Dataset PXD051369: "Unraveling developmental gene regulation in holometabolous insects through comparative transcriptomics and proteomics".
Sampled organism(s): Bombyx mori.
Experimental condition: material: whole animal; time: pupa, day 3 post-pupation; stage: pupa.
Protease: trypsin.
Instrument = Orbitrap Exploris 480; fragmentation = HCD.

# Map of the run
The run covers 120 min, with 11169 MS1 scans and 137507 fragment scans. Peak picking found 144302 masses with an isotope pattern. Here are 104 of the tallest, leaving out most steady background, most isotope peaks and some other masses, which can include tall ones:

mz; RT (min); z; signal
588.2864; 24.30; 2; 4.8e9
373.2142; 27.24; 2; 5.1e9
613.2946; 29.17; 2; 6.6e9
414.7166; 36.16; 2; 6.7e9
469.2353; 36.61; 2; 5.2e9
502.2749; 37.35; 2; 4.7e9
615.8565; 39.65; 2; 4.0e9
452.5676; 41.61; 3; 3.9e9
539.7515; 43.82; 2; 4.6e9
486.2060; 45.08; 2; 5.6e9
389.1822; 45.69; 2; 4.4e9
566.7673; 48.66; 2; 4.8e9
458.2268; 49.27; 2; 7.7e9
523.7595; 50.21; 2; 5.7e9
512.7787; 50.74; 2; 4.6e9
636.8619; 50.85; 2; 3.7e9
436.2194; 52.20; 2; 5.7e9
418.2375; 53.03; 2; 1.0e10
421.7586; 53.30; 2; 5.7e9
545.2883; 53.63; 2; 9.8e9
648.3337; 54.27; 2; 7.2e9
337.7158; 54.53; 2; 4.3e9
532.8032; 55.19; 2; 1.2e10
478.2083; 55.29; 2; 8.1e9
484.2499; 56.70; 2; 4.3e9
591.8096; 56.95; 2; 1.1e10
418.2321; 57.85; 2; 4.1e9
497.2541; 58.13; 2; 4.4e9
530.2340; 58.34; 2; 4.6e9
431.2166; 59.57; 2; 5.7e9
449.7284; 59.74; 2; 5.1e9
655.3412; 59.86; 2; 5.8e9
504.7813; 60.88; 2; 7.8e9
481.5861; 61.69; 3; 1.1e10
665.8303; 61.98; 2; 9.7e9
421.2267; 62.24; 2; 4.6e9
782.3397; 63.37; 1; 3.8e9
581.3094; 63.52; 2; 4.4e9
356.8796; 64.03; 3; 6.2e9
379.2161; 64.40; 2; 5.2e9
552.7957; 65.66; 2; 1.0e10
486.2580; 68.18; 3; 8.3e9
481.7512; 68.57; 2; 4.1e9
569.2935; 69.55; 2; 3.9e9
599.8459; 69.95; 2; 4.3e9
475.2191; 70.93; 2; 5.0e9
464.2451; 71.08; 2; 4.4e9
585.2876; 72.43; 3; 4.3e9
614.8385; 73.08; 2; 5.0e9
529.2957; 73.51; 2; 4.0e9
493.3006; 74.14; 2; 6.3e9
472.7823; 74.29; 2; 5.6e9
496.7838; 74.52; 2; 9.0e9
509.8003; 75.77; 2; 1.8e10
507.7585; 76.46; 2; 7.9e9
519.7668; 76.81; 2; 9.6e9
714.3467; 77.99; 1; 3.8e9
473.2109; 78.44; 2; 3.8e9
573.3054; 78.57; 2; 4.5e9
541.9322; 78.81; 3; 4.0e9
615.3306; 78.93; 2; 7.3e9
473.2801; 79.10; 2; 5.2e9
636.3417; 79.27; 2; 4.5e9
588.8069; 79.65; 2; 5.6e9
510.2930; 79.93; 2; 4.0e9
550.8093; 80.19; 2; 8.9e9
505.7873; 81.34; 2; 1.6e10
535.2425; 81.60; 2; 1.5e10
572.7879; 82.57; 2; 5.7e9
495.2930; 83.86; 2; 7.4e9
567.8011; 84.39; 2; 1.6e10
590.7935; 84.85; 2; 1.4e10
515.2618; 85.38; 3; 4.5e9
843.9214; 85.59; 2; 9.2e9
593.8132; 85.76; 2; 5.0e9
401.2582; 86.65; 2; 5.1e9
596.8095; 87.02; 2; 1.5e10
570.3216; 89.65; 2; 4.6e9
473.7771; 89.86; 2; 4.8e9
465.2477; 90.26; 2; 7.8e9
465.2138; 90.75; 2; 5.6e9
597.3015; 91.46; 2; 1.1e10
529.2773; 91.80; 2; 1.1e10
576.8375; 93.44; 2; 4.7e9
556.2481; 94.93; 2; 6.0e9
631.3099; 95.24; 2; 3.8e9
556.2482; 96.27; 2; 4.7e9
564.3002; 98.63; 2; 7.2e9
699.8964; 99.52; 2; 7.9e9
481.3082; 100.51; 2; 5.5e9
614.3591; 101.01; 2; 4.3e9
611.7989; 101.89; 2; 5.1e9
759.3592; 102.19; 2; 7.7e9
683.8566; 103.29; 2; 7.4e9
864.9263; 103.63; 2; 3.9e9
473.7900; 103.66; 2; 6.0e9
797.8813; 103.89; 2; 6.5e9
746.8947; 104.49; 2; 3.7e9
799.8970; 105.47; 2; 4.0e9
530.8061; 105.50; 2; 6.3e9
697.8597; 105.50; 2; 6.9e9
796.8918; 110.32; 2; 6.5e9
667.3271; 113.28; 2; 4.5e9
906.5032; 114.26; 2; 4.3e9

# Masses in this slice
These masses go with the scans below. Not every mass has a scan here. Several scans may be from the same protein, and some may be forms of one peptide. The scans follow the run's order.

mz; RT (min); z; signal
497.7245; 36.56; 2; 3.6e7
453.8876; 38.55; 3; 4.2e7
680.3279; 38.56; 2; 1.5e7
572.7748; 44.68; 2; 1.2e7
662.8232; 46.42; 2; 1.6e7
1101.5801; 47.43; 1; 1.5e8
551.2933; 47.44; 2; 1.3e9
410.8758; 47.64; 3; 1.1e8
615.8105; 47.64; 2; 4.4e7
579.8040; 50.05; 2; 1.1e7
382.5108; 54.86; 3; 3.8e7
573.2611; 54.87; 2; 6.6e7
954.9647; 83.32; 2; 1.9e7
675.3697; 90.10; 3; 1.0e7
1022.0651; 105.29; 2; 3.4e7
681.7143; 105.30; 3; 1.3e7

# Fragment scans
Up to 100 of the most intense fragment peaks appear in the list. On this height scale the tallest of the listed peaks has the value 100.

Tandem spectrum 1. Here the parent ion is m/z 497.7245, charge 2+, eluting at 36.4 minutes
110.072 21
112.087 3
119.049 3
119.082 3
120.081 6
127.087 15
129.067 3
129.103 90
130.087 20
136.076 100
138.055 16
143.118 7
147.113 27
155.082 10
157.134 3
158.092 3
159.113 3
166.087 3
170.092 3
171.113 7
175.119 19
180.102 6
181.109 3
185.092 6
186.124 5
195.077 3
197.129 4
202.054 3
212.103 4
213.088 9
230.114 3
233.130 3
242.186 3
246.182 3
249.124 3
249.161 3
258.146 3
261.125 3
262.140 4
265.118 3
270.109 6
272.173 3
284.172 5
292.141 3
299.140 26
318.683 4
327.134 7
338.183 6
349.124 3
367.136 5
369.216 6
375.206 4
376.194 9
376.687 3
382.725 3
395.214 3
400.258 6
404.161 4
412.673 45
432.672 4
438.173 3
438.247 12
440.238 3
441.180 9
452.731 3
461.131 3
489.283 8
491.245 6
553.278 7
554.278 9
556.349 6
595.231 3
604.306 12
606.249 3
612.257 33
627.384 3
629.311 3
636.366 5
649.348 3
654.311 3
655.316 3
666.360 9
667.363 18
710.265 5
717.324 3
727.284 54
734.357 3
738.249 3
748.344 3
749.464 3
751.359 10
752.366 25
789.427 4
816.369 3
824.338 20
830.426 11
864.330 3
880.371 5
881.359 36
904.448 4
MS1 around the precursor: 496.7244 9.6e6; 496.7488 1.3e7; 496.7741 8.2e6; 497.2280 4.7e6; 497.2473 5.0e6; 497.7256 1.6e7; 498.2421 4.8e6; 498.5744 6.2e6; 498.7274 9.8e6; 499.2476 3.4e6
Sequence: LGPDNC(cam)YR (prob. 0.95)
Ion assignments:
175.119	y1
338.183	y2
612.257	y4
727.284	y5
824.338	y6
412.673	y6(2+)
881.359	y7
441.180	y7(2+)
171.113	b2
158.092	y1-NH3
595.231	y4-NH3
404.161	y6-NH3(2+)
864.330	y7-NH3
432.672	y7-NH3(2+)
143.118	a2
270.109	internal GPD
112.087	Imm-R-NH3
136.076	Imm-Y

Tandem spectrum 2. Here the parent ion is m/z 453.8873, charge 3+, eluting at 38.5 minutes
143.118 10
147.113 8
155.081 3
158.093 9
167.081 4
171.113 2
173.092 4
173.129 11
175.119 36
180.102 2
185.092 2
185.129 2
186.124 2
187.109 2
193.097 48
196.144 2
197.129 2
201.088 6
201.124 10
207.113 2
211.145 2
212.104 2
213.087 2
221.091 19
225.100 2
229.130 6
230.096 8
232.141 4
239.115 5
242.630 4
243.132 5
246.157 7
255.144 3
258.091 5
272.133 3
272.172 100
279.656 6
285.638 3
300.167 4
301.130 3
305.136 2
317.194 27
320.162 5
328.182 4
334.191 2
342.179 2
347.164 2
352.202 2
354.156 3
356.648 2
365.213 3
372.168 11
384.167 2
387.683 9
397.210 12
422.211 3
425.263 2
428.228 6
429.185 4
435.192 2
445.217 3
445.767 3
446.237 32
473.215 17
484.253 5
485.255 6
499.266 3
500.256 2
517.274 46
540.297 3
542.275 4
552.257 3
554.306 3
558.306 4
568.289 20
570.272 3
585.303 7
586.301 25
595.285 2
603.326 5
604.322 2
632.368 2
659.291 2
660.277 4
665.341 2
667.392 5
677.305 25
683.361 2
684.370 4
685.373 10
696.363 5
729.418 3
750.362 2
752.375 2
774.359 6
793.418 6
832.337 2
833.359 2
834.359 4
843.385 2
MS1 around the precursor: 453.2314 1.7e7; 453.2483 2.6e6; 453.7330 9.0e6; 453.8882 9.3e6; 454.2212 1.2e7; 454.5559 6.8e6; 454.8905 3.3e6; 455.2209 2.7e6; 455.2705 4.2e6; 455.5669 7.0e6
Sequence: AYHTIPC(cam)AEAAR (prob. 0.99)
Ion assignments:
175.119	y1
246.157	y2
317.194	y3
446.237	y4
517.274	y5
677.305	y6
774.359	y7
387.683	y7(2+)
372.168	b3
473.215	b4
586.301	b5
342.179	b6(2+)
843.385	b7
158.093	y1-NH3
229.130	y2-NH3
300.167	y3-NH3
428.228	y4-H2O
499.266	y5-H2O
659.291	y6-H2O
660.277	y6-NH3
354.156	b3-H2O
568.289	b5-H2O
665.341	b6-H2O
207.113	a2
445.217	a4
558.306	a5
173.092	internal AE-CO
201.088	internal AE
211.145	internal IP
230.096	internal PC(cam)-CO
239.115	internal HT
258.091	internal PC(cam)
301.130	internal YH
Likely also present: GYVTPDPR [z=2] - b2 221.091, y2 272.172, b3 320.162, y4 484.253, y5 585.303, y6 684.370

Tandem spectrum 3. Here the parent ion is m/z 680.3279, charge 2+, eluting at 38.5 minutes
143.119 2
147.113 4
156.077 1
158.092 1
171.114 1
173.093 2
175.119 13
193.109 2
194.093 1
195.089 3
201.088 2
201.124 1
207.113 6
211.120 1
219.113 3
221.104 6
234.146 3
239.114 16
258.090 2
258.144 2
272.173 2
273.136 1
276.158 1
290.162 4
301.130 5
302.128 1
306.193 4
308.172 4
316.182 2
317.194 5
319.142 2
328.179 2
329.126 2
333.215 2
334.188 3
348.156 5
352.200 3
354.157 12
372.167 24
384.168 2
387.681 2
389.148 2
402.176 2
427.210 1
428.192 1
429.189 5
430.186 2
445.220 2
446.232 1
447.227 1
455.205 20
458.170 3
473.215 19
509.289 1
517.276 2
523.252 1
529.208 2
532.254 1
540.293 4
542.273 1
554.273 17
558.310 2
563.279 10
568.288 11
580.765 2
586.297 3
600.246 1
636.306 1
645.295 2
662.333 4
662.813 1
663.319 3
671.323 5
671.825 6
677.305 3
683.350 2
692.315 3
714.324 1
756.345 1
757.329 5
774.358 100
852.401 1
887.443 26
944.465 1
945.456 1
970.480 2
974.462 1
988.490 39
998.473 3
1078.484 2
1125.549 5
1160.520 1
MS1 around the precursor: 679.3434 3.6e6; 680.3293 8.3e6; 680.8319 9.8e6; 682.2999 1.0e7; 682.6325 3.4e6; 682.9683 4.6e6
The same neutral mass as scan 2, in a different charge state and at about the same time. Shared peaks include that scan's b4, b5, y1, y3, y5, y6, y7 and y7(2+).
Sequence: AYHTIPC(cam)AEAAR (prob. 0.99)
Ion assignments:
175.119	y1
317.194	y3
517.276	y5
677.305	y6
774.358	y7
387.681	y7(2+)
887.443	y8
988.490	y9
1125.549	y10
563.279	y10(2+)
372.167	b3
473.215	b4
586.297	b5
683.350	b6
158.092	y1-NH3
756.345	y7-H2O
757.329	y7-NH3
970.480	y9-H2O
554.273	y10-H2O(2+)
354.157	b3-H2O
455.205	b4-H2O
568.288	b5-H2O
207.113	a2
445.220	a4
671.323	parent-H2O(2+)
173.093	internal AE-CO
201.088	internal AE
211.120	internal HT-CO
221.104	internal HT-H2O
239.114	internal HT
258.090	internal PC(cam)
273.136	internal YH-CO
301.130	internal YH
329.126	internal PC(cam)A
334.188	internal HTI-H2O
352.200	internal HTI
384.168	internal YHT-H2O
402.176	internal YHT
458.170	internal PC(cam)AE
529.208	internal PC(cam)AEA
600.246	internal PC(cam)AEAA
671.825	parent-H2O(2+) M+1

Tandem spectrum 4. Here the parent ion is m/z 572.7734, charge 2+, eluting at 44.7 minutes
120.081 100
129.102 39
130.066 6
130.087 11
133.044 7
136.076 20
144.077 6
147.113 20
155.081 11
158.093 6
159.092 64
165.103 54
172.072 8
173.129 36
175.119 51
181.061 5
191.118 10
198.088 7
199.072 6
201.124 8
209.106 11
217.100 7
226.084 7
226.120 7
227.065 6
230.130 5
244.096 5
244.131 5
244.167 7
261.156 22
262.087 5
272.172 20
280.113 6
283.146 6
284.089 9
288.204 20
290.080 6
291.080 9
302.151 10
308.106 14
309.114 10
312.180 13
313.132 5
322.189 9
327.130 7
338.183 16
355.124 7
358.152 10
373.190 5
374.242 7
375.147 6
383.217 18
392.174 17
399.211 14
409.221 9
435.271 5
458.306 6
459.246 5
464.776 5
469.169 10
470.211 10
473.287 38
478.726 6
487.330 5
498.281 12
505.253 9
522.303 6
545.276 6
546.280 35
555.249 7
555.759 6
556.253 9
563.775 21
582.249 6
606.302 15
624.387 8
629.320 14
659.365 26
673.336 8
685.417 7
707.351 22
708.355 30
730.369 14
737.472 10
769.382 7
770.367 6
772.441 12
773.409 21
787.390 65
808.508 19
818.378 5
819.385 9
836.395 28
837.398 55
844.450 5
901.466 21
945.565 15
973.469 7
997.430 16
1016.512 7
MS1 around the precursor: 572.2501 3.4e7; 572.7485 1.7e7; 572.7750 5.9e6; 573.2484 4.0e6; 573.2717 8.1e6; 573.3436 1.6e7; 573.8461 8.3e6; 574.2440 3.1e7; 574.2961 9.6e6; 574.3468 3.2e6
Sequence: NGWGTMVSHR (prob. 0.90)
Ion assignments:
175.119	y1
312.180	y2
399.211	y3
498.281	y4
629.320	y5
730.369	y6
787.390	y7
973.469	y8
172.072	b2
358.152	b3
158.093	y1-NH3
769.382	y7-H2O
770.367	y7-NH3
478.726	y8-NH3(2+)
144.077	a2
159.092	Imm-W
Likely also present: TVHALHLLNK [z=2] - y1 147.113, b2 201.124, y2 261.156, b3 338.183, y3 374.242, b4 409.221, b5 522.303, y5 624.387, b6 659.365, y6 737.472, y7 808.508, y8 945.565

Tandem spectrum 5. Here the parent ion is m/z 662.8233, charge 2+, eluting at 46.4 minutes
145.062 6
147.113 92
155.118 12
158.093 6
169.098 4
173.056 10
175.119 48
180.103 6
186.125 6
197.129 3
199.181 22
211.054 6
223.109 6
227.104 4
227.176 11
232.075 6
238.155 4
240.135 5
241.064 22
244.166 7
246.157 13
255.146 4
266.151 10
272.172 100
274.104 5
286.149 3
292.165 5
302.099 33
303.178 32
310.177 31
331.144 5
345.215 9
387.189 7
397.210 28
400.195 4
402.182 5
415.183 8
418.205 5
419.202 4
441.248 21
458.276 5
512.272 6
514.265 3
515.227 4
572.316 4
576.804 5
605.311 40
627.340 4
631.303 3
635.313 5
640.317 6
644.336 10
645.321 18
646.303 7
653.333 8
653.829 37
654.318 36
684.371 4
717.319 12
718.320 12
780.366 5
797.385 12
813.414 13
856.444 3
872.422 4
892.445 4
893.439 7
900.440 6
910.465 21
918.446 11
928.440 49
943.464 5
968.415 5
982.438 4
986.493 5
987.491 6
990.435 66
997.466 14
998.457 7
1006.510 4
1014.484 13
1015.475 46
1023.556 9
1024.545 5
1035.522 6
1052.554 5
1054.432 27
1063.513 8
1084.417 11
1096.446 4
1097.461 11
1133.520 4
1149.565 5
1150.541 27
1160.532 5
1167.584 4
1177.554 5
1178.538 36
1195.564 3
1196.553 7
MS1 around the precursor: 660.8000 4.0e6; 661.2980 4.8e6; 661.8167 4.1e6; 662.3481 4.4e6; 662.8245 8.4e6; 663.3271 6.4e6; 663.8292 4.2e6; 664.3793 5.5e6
Sequence: none found

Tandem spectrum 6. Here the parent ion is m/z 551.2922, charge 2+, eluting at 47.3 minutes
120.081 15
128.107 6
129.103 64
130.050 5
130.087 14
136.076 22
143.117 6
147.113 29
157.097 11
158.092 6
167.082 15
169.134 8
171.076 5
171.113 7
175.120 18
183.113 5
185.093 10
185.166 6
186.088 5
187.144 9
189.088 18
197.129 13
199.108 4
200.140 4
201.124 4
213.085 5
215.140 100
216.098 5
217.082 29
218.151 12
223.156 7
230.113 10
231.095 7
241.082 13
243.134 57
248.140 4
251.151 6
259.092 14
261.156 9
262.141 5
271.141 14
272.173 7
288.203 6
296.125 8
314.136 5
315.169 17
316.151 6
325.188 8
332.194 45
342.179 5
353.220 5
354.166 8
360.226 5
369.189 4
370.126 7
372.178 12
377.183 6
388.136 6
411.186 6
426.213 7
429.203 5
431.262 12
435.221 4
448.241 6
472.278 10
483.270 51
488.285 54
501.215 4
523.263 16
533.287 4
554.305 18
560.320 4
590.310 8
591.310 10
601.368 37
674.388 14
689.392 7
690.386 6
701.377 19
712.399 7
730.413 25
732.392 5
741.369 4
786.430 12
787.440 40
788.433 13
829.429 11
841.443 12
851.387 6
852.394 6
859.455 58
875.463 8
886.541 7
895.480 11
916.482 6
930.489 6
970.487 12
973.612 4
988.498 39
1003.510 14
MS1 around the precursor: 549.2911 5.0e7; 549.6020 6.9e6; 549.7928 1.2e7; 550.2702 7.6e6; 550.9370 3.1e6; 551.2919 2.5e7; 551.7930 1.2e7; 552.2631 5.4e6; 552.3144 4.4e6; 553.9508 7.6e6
Sequence: IEEELGVNAK (prob. 0.99)
Ion assignments:
147.113	y1
218.151	y2
332.194	y3
431.262	y4
488.285	y5
601.368	y6
730.413	y7
859.455	y8
988.498	y9
243.134	b2
372.178	b3
129.103	y1-H2O
130.087	y1-NH3
200.140	y2-H2O
201.124	y2-NH3
315.169	y3-NH3
712.399	y7-H2O
841.443	y8-H2O
970.487	y9-H2O
354.166	b3-H2O
215.140	a2
143.117	internal LG-CO
157.097	internal GV
158.092	internal NA-CO
171.113	internal LG
186.088	internal NA
241.082	internal EE-H2O
259.092	internal EE
271.141	internal GVN
342.179	internal GVNA
370.126	internal EEE-H2O
388.136	internal EEE
429.203	internal EELG

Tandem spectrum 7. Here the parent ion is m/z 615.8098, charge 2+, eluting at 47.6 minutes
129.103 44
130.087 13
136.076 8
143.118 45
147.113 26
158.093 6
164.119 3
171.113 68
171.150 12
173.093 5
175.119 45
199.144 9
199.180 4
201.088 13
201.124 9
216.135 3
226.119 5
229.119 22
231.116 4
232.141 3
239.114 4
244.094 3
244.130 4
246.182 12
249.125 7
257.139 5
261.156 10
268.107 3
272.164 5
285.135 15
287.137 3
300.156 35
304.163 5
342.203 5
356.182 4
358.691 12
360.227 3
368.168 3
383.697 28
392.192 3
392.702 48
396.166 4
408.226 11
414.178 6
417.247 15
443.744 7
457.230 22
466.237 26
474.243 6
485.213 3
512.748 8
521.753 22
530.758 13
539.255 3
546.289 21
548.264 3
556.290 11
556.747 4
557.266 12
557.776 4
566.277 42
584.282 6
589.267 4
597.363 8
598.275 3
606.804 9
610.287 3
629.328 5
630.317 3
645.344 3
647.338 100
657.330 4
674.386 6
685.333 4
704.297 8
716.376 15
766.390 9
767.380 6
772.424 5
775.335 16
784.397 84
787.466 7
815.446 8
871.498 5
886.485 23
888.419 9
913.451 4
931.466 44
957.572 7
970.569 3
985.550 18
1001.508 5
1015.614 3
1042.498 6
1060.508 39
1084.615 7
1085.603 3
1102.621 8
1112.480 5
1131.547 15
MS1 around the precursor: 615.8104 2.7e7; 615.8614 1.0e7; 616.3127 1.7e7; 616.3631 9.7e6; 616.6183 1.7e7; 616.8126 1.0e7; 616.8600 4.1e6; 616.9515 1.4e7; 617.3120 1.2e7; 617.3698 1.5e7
Sequence: VAEFHTELER (prob. 0.99)
Ion assignments:
175.119	y1
304.163	y2
417.247	y3
546.289	y4
647.338	y5
784.397	y6
392.702	y6(2+)
931.466	y7
466.237	y7(2+)
1060.508	y8
530.758	y8(2+)
1131.547	y9
566.277	y9(2+)
171.113	b2
300.156	b3
584.282	b5
685.333	b6
158.093	y1-NH3
287.137	y2-NH3
629.328	y5-H2O
630.317	y5-NH3
766.390	y6-H2O
383.697	y6-H2O(2+)
913.451	y7-H2O
457.230	y7-H2O(2+)
1042.498	y8-H2O
521.753	y8-H2O(2+)
143.118	a2
272.164	a3
556.290	a5
606.804	parent-H2O(2+)
173.093	internal AE-CO
201.088	internal AE
239.114	internal HT
257.139	internal FH-CO
285.135	internal FH
396.166	internal EFH-H2O
414.178	internal EFH
485.213	internal AEFH
Likely also present: KSEVITNVVNK [z=2] - y1 147.113, b2 216.135, y2 261.156, y3 360.227, y6 674.386, b7 772.424, y7 787.466, y10 1102.621

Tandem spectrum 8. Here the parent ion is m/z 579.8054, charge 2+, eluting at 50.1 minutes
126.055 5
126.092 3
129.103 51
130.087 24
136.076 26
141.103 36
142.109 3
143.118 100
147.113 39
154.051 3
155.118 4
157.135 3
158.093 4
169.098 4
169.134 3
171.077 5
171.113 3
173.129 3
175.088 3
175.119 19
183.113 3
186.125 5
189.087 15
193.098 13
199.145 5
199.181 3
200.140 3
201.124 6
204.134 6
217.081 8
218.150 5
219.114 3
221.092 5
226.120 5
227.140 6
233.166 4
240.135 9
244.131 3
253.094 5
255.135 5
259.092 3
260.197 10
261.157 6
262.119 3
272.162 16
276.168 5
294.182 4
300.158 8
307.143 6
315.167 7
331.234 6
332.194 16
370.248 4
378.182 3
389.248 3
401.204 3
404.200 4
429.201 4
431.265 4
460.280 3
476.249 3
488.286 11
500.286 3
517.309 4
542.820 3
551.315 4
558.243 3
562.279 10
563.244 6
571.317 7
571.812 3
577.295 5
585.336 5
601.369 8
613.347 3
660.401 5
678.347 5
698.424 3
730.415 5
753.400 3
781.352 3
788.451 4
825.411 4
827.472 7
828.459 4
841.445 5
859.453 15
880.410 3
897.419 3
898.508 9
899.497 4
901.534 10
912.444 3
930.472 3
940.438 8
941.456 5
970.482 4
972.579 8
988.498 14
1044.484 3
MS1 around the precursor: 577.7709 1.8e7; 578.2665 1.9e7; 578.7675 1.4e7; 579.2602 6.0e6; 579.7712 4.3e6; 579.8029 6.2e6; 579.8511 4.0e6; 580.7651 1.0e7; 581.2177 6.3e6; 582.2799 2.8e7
Against scan 6, the neutral mass is about 57.03 Da heavier. Recurring here: that scan's y2, y3, y4, y5, y6, y7, y8 and y9. Shifted by that mass: that scan's b2 to 300.158, b3 to 429.201.
Sequence: (cam)-IEEELGVNAK (prob. 0.90)
Ion assignments:
147.113	y1
218.150	y2
332.194	y3
431.265	y4
488.286	y5
601.369	y6
730.415	y7
859.453	y8
988.498	y9
171.113	b1
300.158	b2
429.201	b3
558.243	b4
941.456	b8
129.103	y1-H2O
130.087	y1-NH3
200.140	y2-H2O
201.124	y2-NH3
315.167	y3-NH3
841.445	y8-H2O
970.482	y9-H2O
143.118	a1
272.162	a2
401.204	a3

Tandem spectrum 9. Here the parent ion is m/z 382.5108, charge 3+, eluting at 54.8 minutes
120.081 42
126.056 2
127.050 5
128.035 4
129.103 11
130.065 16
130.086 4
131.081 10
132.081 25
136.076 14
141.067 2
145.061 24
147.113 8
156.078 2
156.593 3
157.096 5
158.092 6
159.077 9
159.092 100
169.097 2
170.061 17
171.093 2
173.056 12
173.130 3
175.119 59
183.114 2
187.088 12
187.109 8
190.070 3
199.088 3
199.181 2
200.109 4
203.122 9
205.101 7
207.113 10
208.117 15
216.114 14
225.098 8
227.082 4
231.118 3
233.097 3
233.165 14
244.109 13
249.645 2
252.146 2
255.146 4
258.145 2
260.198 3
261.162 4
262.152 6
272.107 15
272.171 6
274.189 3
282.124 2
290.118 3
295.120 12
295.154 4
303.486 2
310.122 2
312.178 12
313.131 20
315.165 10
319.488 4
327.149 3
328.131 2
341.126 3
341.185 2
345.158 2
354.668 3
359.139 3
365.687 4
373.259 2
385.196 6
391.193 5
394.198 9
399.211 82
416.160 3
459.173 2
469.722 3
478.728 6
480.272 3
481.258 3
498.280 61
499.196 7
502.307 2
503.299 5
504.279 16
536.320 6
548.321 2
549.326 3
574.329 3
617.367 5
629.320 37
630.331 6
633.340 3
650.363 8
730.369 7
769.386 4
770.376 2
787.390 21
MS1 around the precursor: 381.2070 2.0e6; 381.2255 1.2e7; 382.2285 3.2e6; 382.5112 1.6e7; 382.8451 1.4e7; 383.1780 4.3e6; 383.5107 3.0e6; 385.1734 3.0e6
Relative to scan 4, this peptide measures about 0.98 Da heavier. Shared peaks include scan 4's y1, y2, y3, y4, y5, y6 and y7. Shifted by that mass: scan 4's b2 to 173.056, b3 to 359.139.
Sequence: N(deam)GWGTMVSHR (prob. 0.98)
Ion assignments:
175.119	y1
312.178	y2
156.593	y2(2+)
399.211	y3
200.109	y3(2+)
498.280	y4
249.645	y4(2+)
629.320	y5
315.165	y5(2+)
730.369	y6
365.687	y6(2+)
787.390	y7
394.198	y7(2+)
173.056	b2
359.139	b3
416.160	b4
158.092	y1-NH3
295.154	y2-NH3
480.272	y4-H2O
769.386	y7-H2O
385.196	y7-H2O(2+)
478.728	y8-NH3(2+)
341.126	b3-H2O
499.196	b5-H2O
145.061	a2
131.081	internal GT-CO
141.067	internal GT-H2O
159.077	internal GT
169.097	internal VS-H2O
187.109	internal VS
203.122	internal MV-CO
205.101	internal TM-CO
216.114	internal GW-CO
225.098	internal SH
231.118	internal MV
233.097	internal TM
244.109	internal GW
272.107	internal GTM-H2O
290.118	internal GTM
345.158	internal WGT
159.092	Imm-W

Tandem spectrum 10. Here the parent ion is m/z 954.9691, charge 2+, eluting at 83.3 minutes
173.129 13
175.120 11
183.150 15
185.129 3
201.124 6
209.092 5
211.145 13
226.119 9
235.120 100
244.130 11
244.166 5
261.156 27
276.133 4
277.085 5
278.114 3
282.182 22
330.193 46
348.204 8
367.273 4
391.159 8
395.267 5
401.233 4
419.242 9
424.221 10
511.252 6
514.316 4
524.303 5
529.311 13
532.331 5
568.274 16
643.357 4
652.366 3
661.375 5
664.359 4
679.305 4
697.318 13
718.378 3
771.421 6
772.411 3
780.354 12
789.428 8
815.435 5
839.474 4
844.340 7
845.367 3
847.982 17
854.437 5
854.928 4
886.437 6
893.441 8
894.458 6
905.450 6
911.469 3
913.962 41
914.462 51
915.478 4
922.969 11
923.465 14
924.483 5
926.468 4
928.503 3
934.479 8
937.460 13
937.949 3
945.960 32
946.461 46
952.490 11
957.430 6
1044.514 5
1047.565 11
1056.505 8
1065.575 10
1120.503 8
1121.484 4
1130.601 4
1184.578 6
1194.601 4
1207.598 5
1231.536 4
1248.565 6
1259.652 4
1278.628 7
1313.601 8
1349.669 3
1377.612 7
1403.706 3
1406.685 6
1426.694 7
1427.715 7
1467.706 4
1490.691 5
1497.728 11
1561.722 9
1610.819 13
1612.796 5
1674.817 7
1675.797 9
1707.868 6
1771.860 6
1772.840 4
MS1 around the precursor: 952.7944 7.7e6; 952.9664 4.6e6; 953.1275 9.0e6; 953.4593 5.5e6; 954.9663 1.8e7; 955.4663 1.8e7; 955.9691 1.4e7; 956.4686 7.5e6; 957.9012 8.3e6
Sequence: HPLALEQYLM(ox)EGSYNK (prob. 0.90)
Ion assignments:
261.156	y2
424.221	y3
511.252	y4
568.274	y5
697.318	y6
957.430	y8
1120.503	y9
1248.565	y10
1377.612	y11
1490.691	y12
1561.722	y13
1674.817	y14
1771.860	y15
886.437	y15(2+)
235.120	b2
348.204	b3
419.242	b4
532.331	b5
661.375	b6
789.428	b7
952.490	b8
1065.575	b9
244.130	y2-NH3
679.305	y6-H2O
780.354	y7-CH4SO
893.441	y8-CH4SO
1056.505	y9-CH4SO
1231.536	y10-NH3
1313.601	y11-CH4SO
1426.694	y12-CH4SO
1497.728	y13-CH4SO
1610.819	y14-CH4SO
1707.868	y15-CH4SO
854.437	y15-CH4SO(2+)
330.193	b3-H2O
401.233	b4-H2O
514.316	b5-H2O
643.357	b6-H2O
771.421	b7-H2O
934.479	b8-H2O
1047.565	b9-H2O
1194.601	b10-H2O
1467.706	b13-H2O
922.969	parent-CH4SO(2+)
945.960	parent-H2O(2+)
946.461	parent-NH3(2+)
183.150	internal PL-CO
185.129	internal LA
211.145	internal PL
277.085	internal M(ox)E
278.114	internal YN
282.182	internal PLA
395.267	internal PLAL
652.366	internal PLALEQ
923.465	parent-CH4SO(2+) M+1

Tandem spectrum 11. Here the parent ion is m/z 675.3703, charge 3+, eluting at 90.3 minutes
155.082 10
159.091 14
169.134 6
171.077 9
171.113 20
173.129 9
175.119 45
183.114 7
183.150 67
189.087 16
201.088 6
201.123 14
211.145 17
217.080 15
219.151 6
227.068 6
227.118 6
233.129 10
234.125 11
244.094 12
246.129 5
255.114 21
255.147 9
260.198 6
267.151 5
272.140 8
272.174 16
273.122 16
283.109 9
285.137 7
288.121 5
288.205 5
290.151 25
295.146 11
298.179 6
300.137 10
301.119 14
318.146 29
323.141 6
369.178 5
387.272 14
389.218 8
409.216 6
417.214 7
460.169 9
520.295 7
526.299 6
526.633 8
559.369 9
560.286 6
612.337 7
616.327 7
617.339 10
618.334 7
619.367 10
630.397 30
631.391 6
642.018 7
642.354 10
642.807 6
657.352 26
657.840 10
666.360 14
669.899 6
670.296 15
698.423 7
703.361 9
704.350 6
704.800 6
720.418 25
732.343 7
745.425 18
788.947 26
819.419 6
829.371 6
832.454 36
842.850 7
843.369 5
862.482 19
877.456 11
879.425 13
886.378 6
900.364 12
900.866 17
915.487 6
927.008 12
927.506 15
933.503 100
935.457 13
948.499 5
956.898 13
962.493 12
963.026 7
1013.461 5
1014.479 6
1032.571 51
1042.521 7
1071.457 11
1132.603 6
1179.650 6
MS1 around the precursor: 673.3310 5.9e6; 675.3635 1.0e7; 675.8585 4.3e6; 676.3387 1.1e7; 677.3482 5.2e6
Sequence: VAEFHTELERLPVDVIR isolated at M+1 (prob. 0.90)
Ion assignments:
175.119	y1
288.205	y2
387.272	y3
698.423	y6
669.899	y11(2+)
720.418	y12(2+)
788.947	y13(2+)
862.482	y14(2+)
927.008	y15(2+)
618.334	y15(3+)
642.018	y16(3+)
171.113	b2
703.361	b12-NH3(2+)
642.354	y16(3+) M+1
927.506	y15(2+) M+1

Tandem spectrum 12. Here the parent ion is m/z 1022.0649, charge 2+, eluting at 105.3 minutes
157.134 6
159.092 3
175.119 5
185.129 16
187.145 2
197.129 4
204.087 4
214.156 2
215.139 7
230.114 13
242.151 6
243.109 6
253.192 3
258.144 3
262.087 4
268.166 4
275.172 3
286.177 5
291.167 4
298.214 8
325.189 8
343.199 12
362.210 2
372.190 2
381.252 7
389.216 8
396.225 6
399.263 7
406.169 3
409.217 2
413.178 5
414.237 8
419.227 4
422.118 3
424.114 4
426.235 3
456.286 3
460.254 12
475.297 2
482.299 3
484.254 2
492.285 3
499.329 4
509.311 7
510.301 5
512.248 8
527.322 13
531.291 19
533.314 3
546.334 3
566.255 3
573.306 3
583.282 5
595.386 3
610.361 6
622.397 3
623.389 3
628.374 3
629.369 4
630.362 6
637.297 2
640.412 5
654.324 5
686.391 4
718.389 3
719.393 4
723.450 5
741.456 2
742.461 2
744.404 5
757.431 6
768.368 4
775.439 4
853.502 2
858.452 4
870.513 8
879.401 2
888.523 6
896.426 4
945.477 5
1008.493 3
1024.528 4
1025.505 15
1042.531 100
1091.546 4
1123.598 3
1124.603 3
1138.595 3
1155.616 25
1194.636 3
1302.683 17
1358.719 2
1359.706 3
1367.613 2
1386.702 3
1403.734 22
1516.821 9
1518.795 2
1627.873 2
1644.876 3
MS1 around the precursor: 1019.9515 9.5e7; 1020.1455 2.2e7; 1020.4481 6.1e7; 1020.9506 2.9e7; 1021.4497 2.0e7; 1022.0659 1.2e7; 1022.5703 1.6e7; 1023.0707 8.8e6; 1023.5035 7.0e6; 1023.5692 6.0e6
Sequence: IALTQLTFLPSNNVAANQK (prob. 0.99)
Ion assignments:
275.172	y2
389.216	y3
460.254	y4
531.291	y5
630.362	y6
744.404	y7
858.452	y8
945.477	y9
1042.531	y10
1155.616	y11
1302.683	y12
1403.734	y13
1516.821	y14
1644.876	y15
185.129	b2
298.214	b3
399.263	b4
527.322	b5
640.412	b6
741.456	b7
888.523	b8
258.144	y2-NH3
372.190	y3-NH3
1024.528	y10-H2O
1025.505	y10-NH3
1138.595	y11-NH3
1386.702	y13-NH3
381.252	b4-H2O
509.311	b5-H2O
622.397	b6-H2O
723.450	b7-H2O
870.513	b8-H2O
157.134	a2
499.329	a5
187.145	internal LT-CO
197.129	internal LT-H2O
214.156	internal QL-CO
215.139	internal LT
230.114	internal TQ
242.151	internal QL
243.109	internal NQ
268.166	internal ALT-H2O
286.177	internal ALT
325.189	internal LTQ-H2O
343.199	internal LTQ
362.210	internal LTF
413.178	internal PSNN
414.237	internal ALTQ
456.286	internal LTQL
475.297	internal LTFL
512.248	internal PSNNV
583.282	internal PSNNVA

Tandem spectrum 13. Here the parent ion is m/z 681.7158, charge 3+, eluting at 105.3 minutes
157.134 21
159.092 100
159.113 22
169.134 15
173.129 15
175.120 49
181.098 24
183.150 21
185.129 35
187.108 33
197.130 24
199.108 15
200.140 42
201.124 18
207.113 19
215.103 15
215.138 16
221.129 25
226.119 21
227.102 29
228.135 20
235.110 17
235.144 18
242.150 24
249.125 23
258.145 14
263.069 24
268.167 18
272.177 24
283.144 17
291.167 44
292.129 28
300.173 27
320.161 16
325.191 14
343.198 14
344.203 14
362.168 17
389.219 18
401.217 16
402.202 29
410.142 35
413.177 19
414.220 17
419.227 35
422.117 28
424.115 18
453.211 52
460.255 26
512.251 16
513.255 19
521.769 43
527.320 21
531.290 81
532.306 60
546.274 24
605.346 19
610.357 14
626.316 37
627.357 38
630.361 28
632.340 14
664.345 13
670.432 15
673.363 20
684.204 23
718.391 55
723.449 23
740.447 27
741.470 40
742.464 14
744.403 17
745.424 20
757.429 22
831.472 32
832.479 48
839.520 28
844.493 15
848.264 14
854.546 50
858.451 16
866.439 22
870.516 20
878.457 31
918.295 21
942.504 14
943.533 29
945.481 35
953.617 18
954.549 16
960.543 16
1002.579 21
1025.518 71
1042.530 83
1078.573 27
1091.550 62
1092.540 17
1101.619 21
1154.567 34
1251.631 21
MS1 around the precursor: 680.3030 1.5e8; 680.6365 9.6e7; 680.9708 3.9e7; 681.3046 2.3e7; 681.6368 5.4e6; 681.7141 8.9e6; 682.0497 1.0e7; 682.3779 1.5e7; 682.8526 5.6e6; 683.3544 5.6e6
The same neutral mass as scan 12, at another charge and at about the same time. The peaks in common include scan 12's y3, y4, y5, y6, y7, y8, y9 and y10.
Sequence: IALTQLTFLPSNNVAANQK (prob. 0.99)
Ion assignments:
389.219	y3
460.255	y4
531.290	y5
630.361	y6
744.403	y7
858.451	y8
945.481	y9
1042.530	y10
521.769	y10(2+)
185.129	b2
527.320	b5
258.145	y2-NH3
1025.518	y10-NH3
513.255	y10-NH3(2+)
723.449	b7-H2O
870.516	b8-H2O
157.134	a2
242.150	internal VAA
325.191	internal LTQ-H2O
343.198	internal LTQ
413.177	internal PSNN
512.251	internal PSNNV

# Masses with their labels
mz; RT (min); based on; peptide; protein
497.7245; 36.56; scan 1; LGPDNC(cam)YR; 26S proteasome non-ATPase regulatory subunit 8 (A0A8R2AKH9)
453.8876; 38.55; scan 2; AYHTIPC(cam)AEAAR; 26S proteasome non-ATPase regulatory subunit 8 (A0A8R2AKH9)
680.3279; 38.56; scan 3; AYHTIPC(cam)AEAAR; 26S proteasome non-ATPase regulatory subunit 8 (A0A8R2AKH9)
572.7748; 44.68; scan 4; NGWGTMVSHR; Enolase (A1YQ87)
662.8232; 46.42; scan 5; unassigned; -
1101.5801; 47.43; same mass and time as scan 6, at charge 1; IEEELGVNAK; Enolase (A1YQ87)
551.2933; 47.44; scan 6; IEEELGVNAK; Enolase (A1YQ87)
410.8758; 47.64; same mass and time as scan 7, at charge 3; VAEFHTELER; 26S proteasome non-ATPase regulatory subunit 8 (A0A8R2AKH9)
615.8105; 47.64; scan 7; VAEFHTELER; 26S proteasome non-ATPase regulatory subunit 8 (A0A8R2AKH9)
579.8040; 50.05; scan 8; (cam)-IEEELGVNAK; Enolase (A1YQ87)
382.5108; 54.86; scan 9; N(deam)GWGTMVSHR; Enolase (A1YQ87)
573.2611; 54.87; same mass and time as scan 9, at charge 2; N(deam)GWGTMVSHR; Enolase (A1YQ87)
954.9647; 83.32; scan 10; HPLALEQYLM(ox)EGSYNK; 26S proteasome non-ATPase regulatory subunit 8 (A0A8R2AKH9)
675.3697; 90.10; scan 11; VAEFHTELERLPVDVIR isolated at M+1; 26S proteasome non-ATPase regulatory subunit 8 (A0A8R2AKH9)
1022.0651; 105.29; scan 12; IALTQLTFLPSNNVAANQK; 26S proteasome non-ATPase regulatory subunit 8 (A0A8R2AKH9)
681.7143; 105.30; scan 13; IALTQLTFLPSNNVAANQK; 26S proteasome non-ATPase regulatory subunit 8 (A0A8R2AKH9)

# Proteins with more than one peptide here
- Scans 1, 2, 3, 7, 10, 11, 12 and 13: 6 peptides of 26S proteasome non-ATPase regulatory subunit 8 (101737946, A0A8R2AKH9). These scans cover residues 37-55, 121-137, 144-159, 194-205 and 226-233 of its 268 residues.
- Scans 4, 6, 8 and 9: 2 peptides of Enolase (100037426, A1YQ87). These scans cover residues 364-373 and 414-423 of its 433 residues.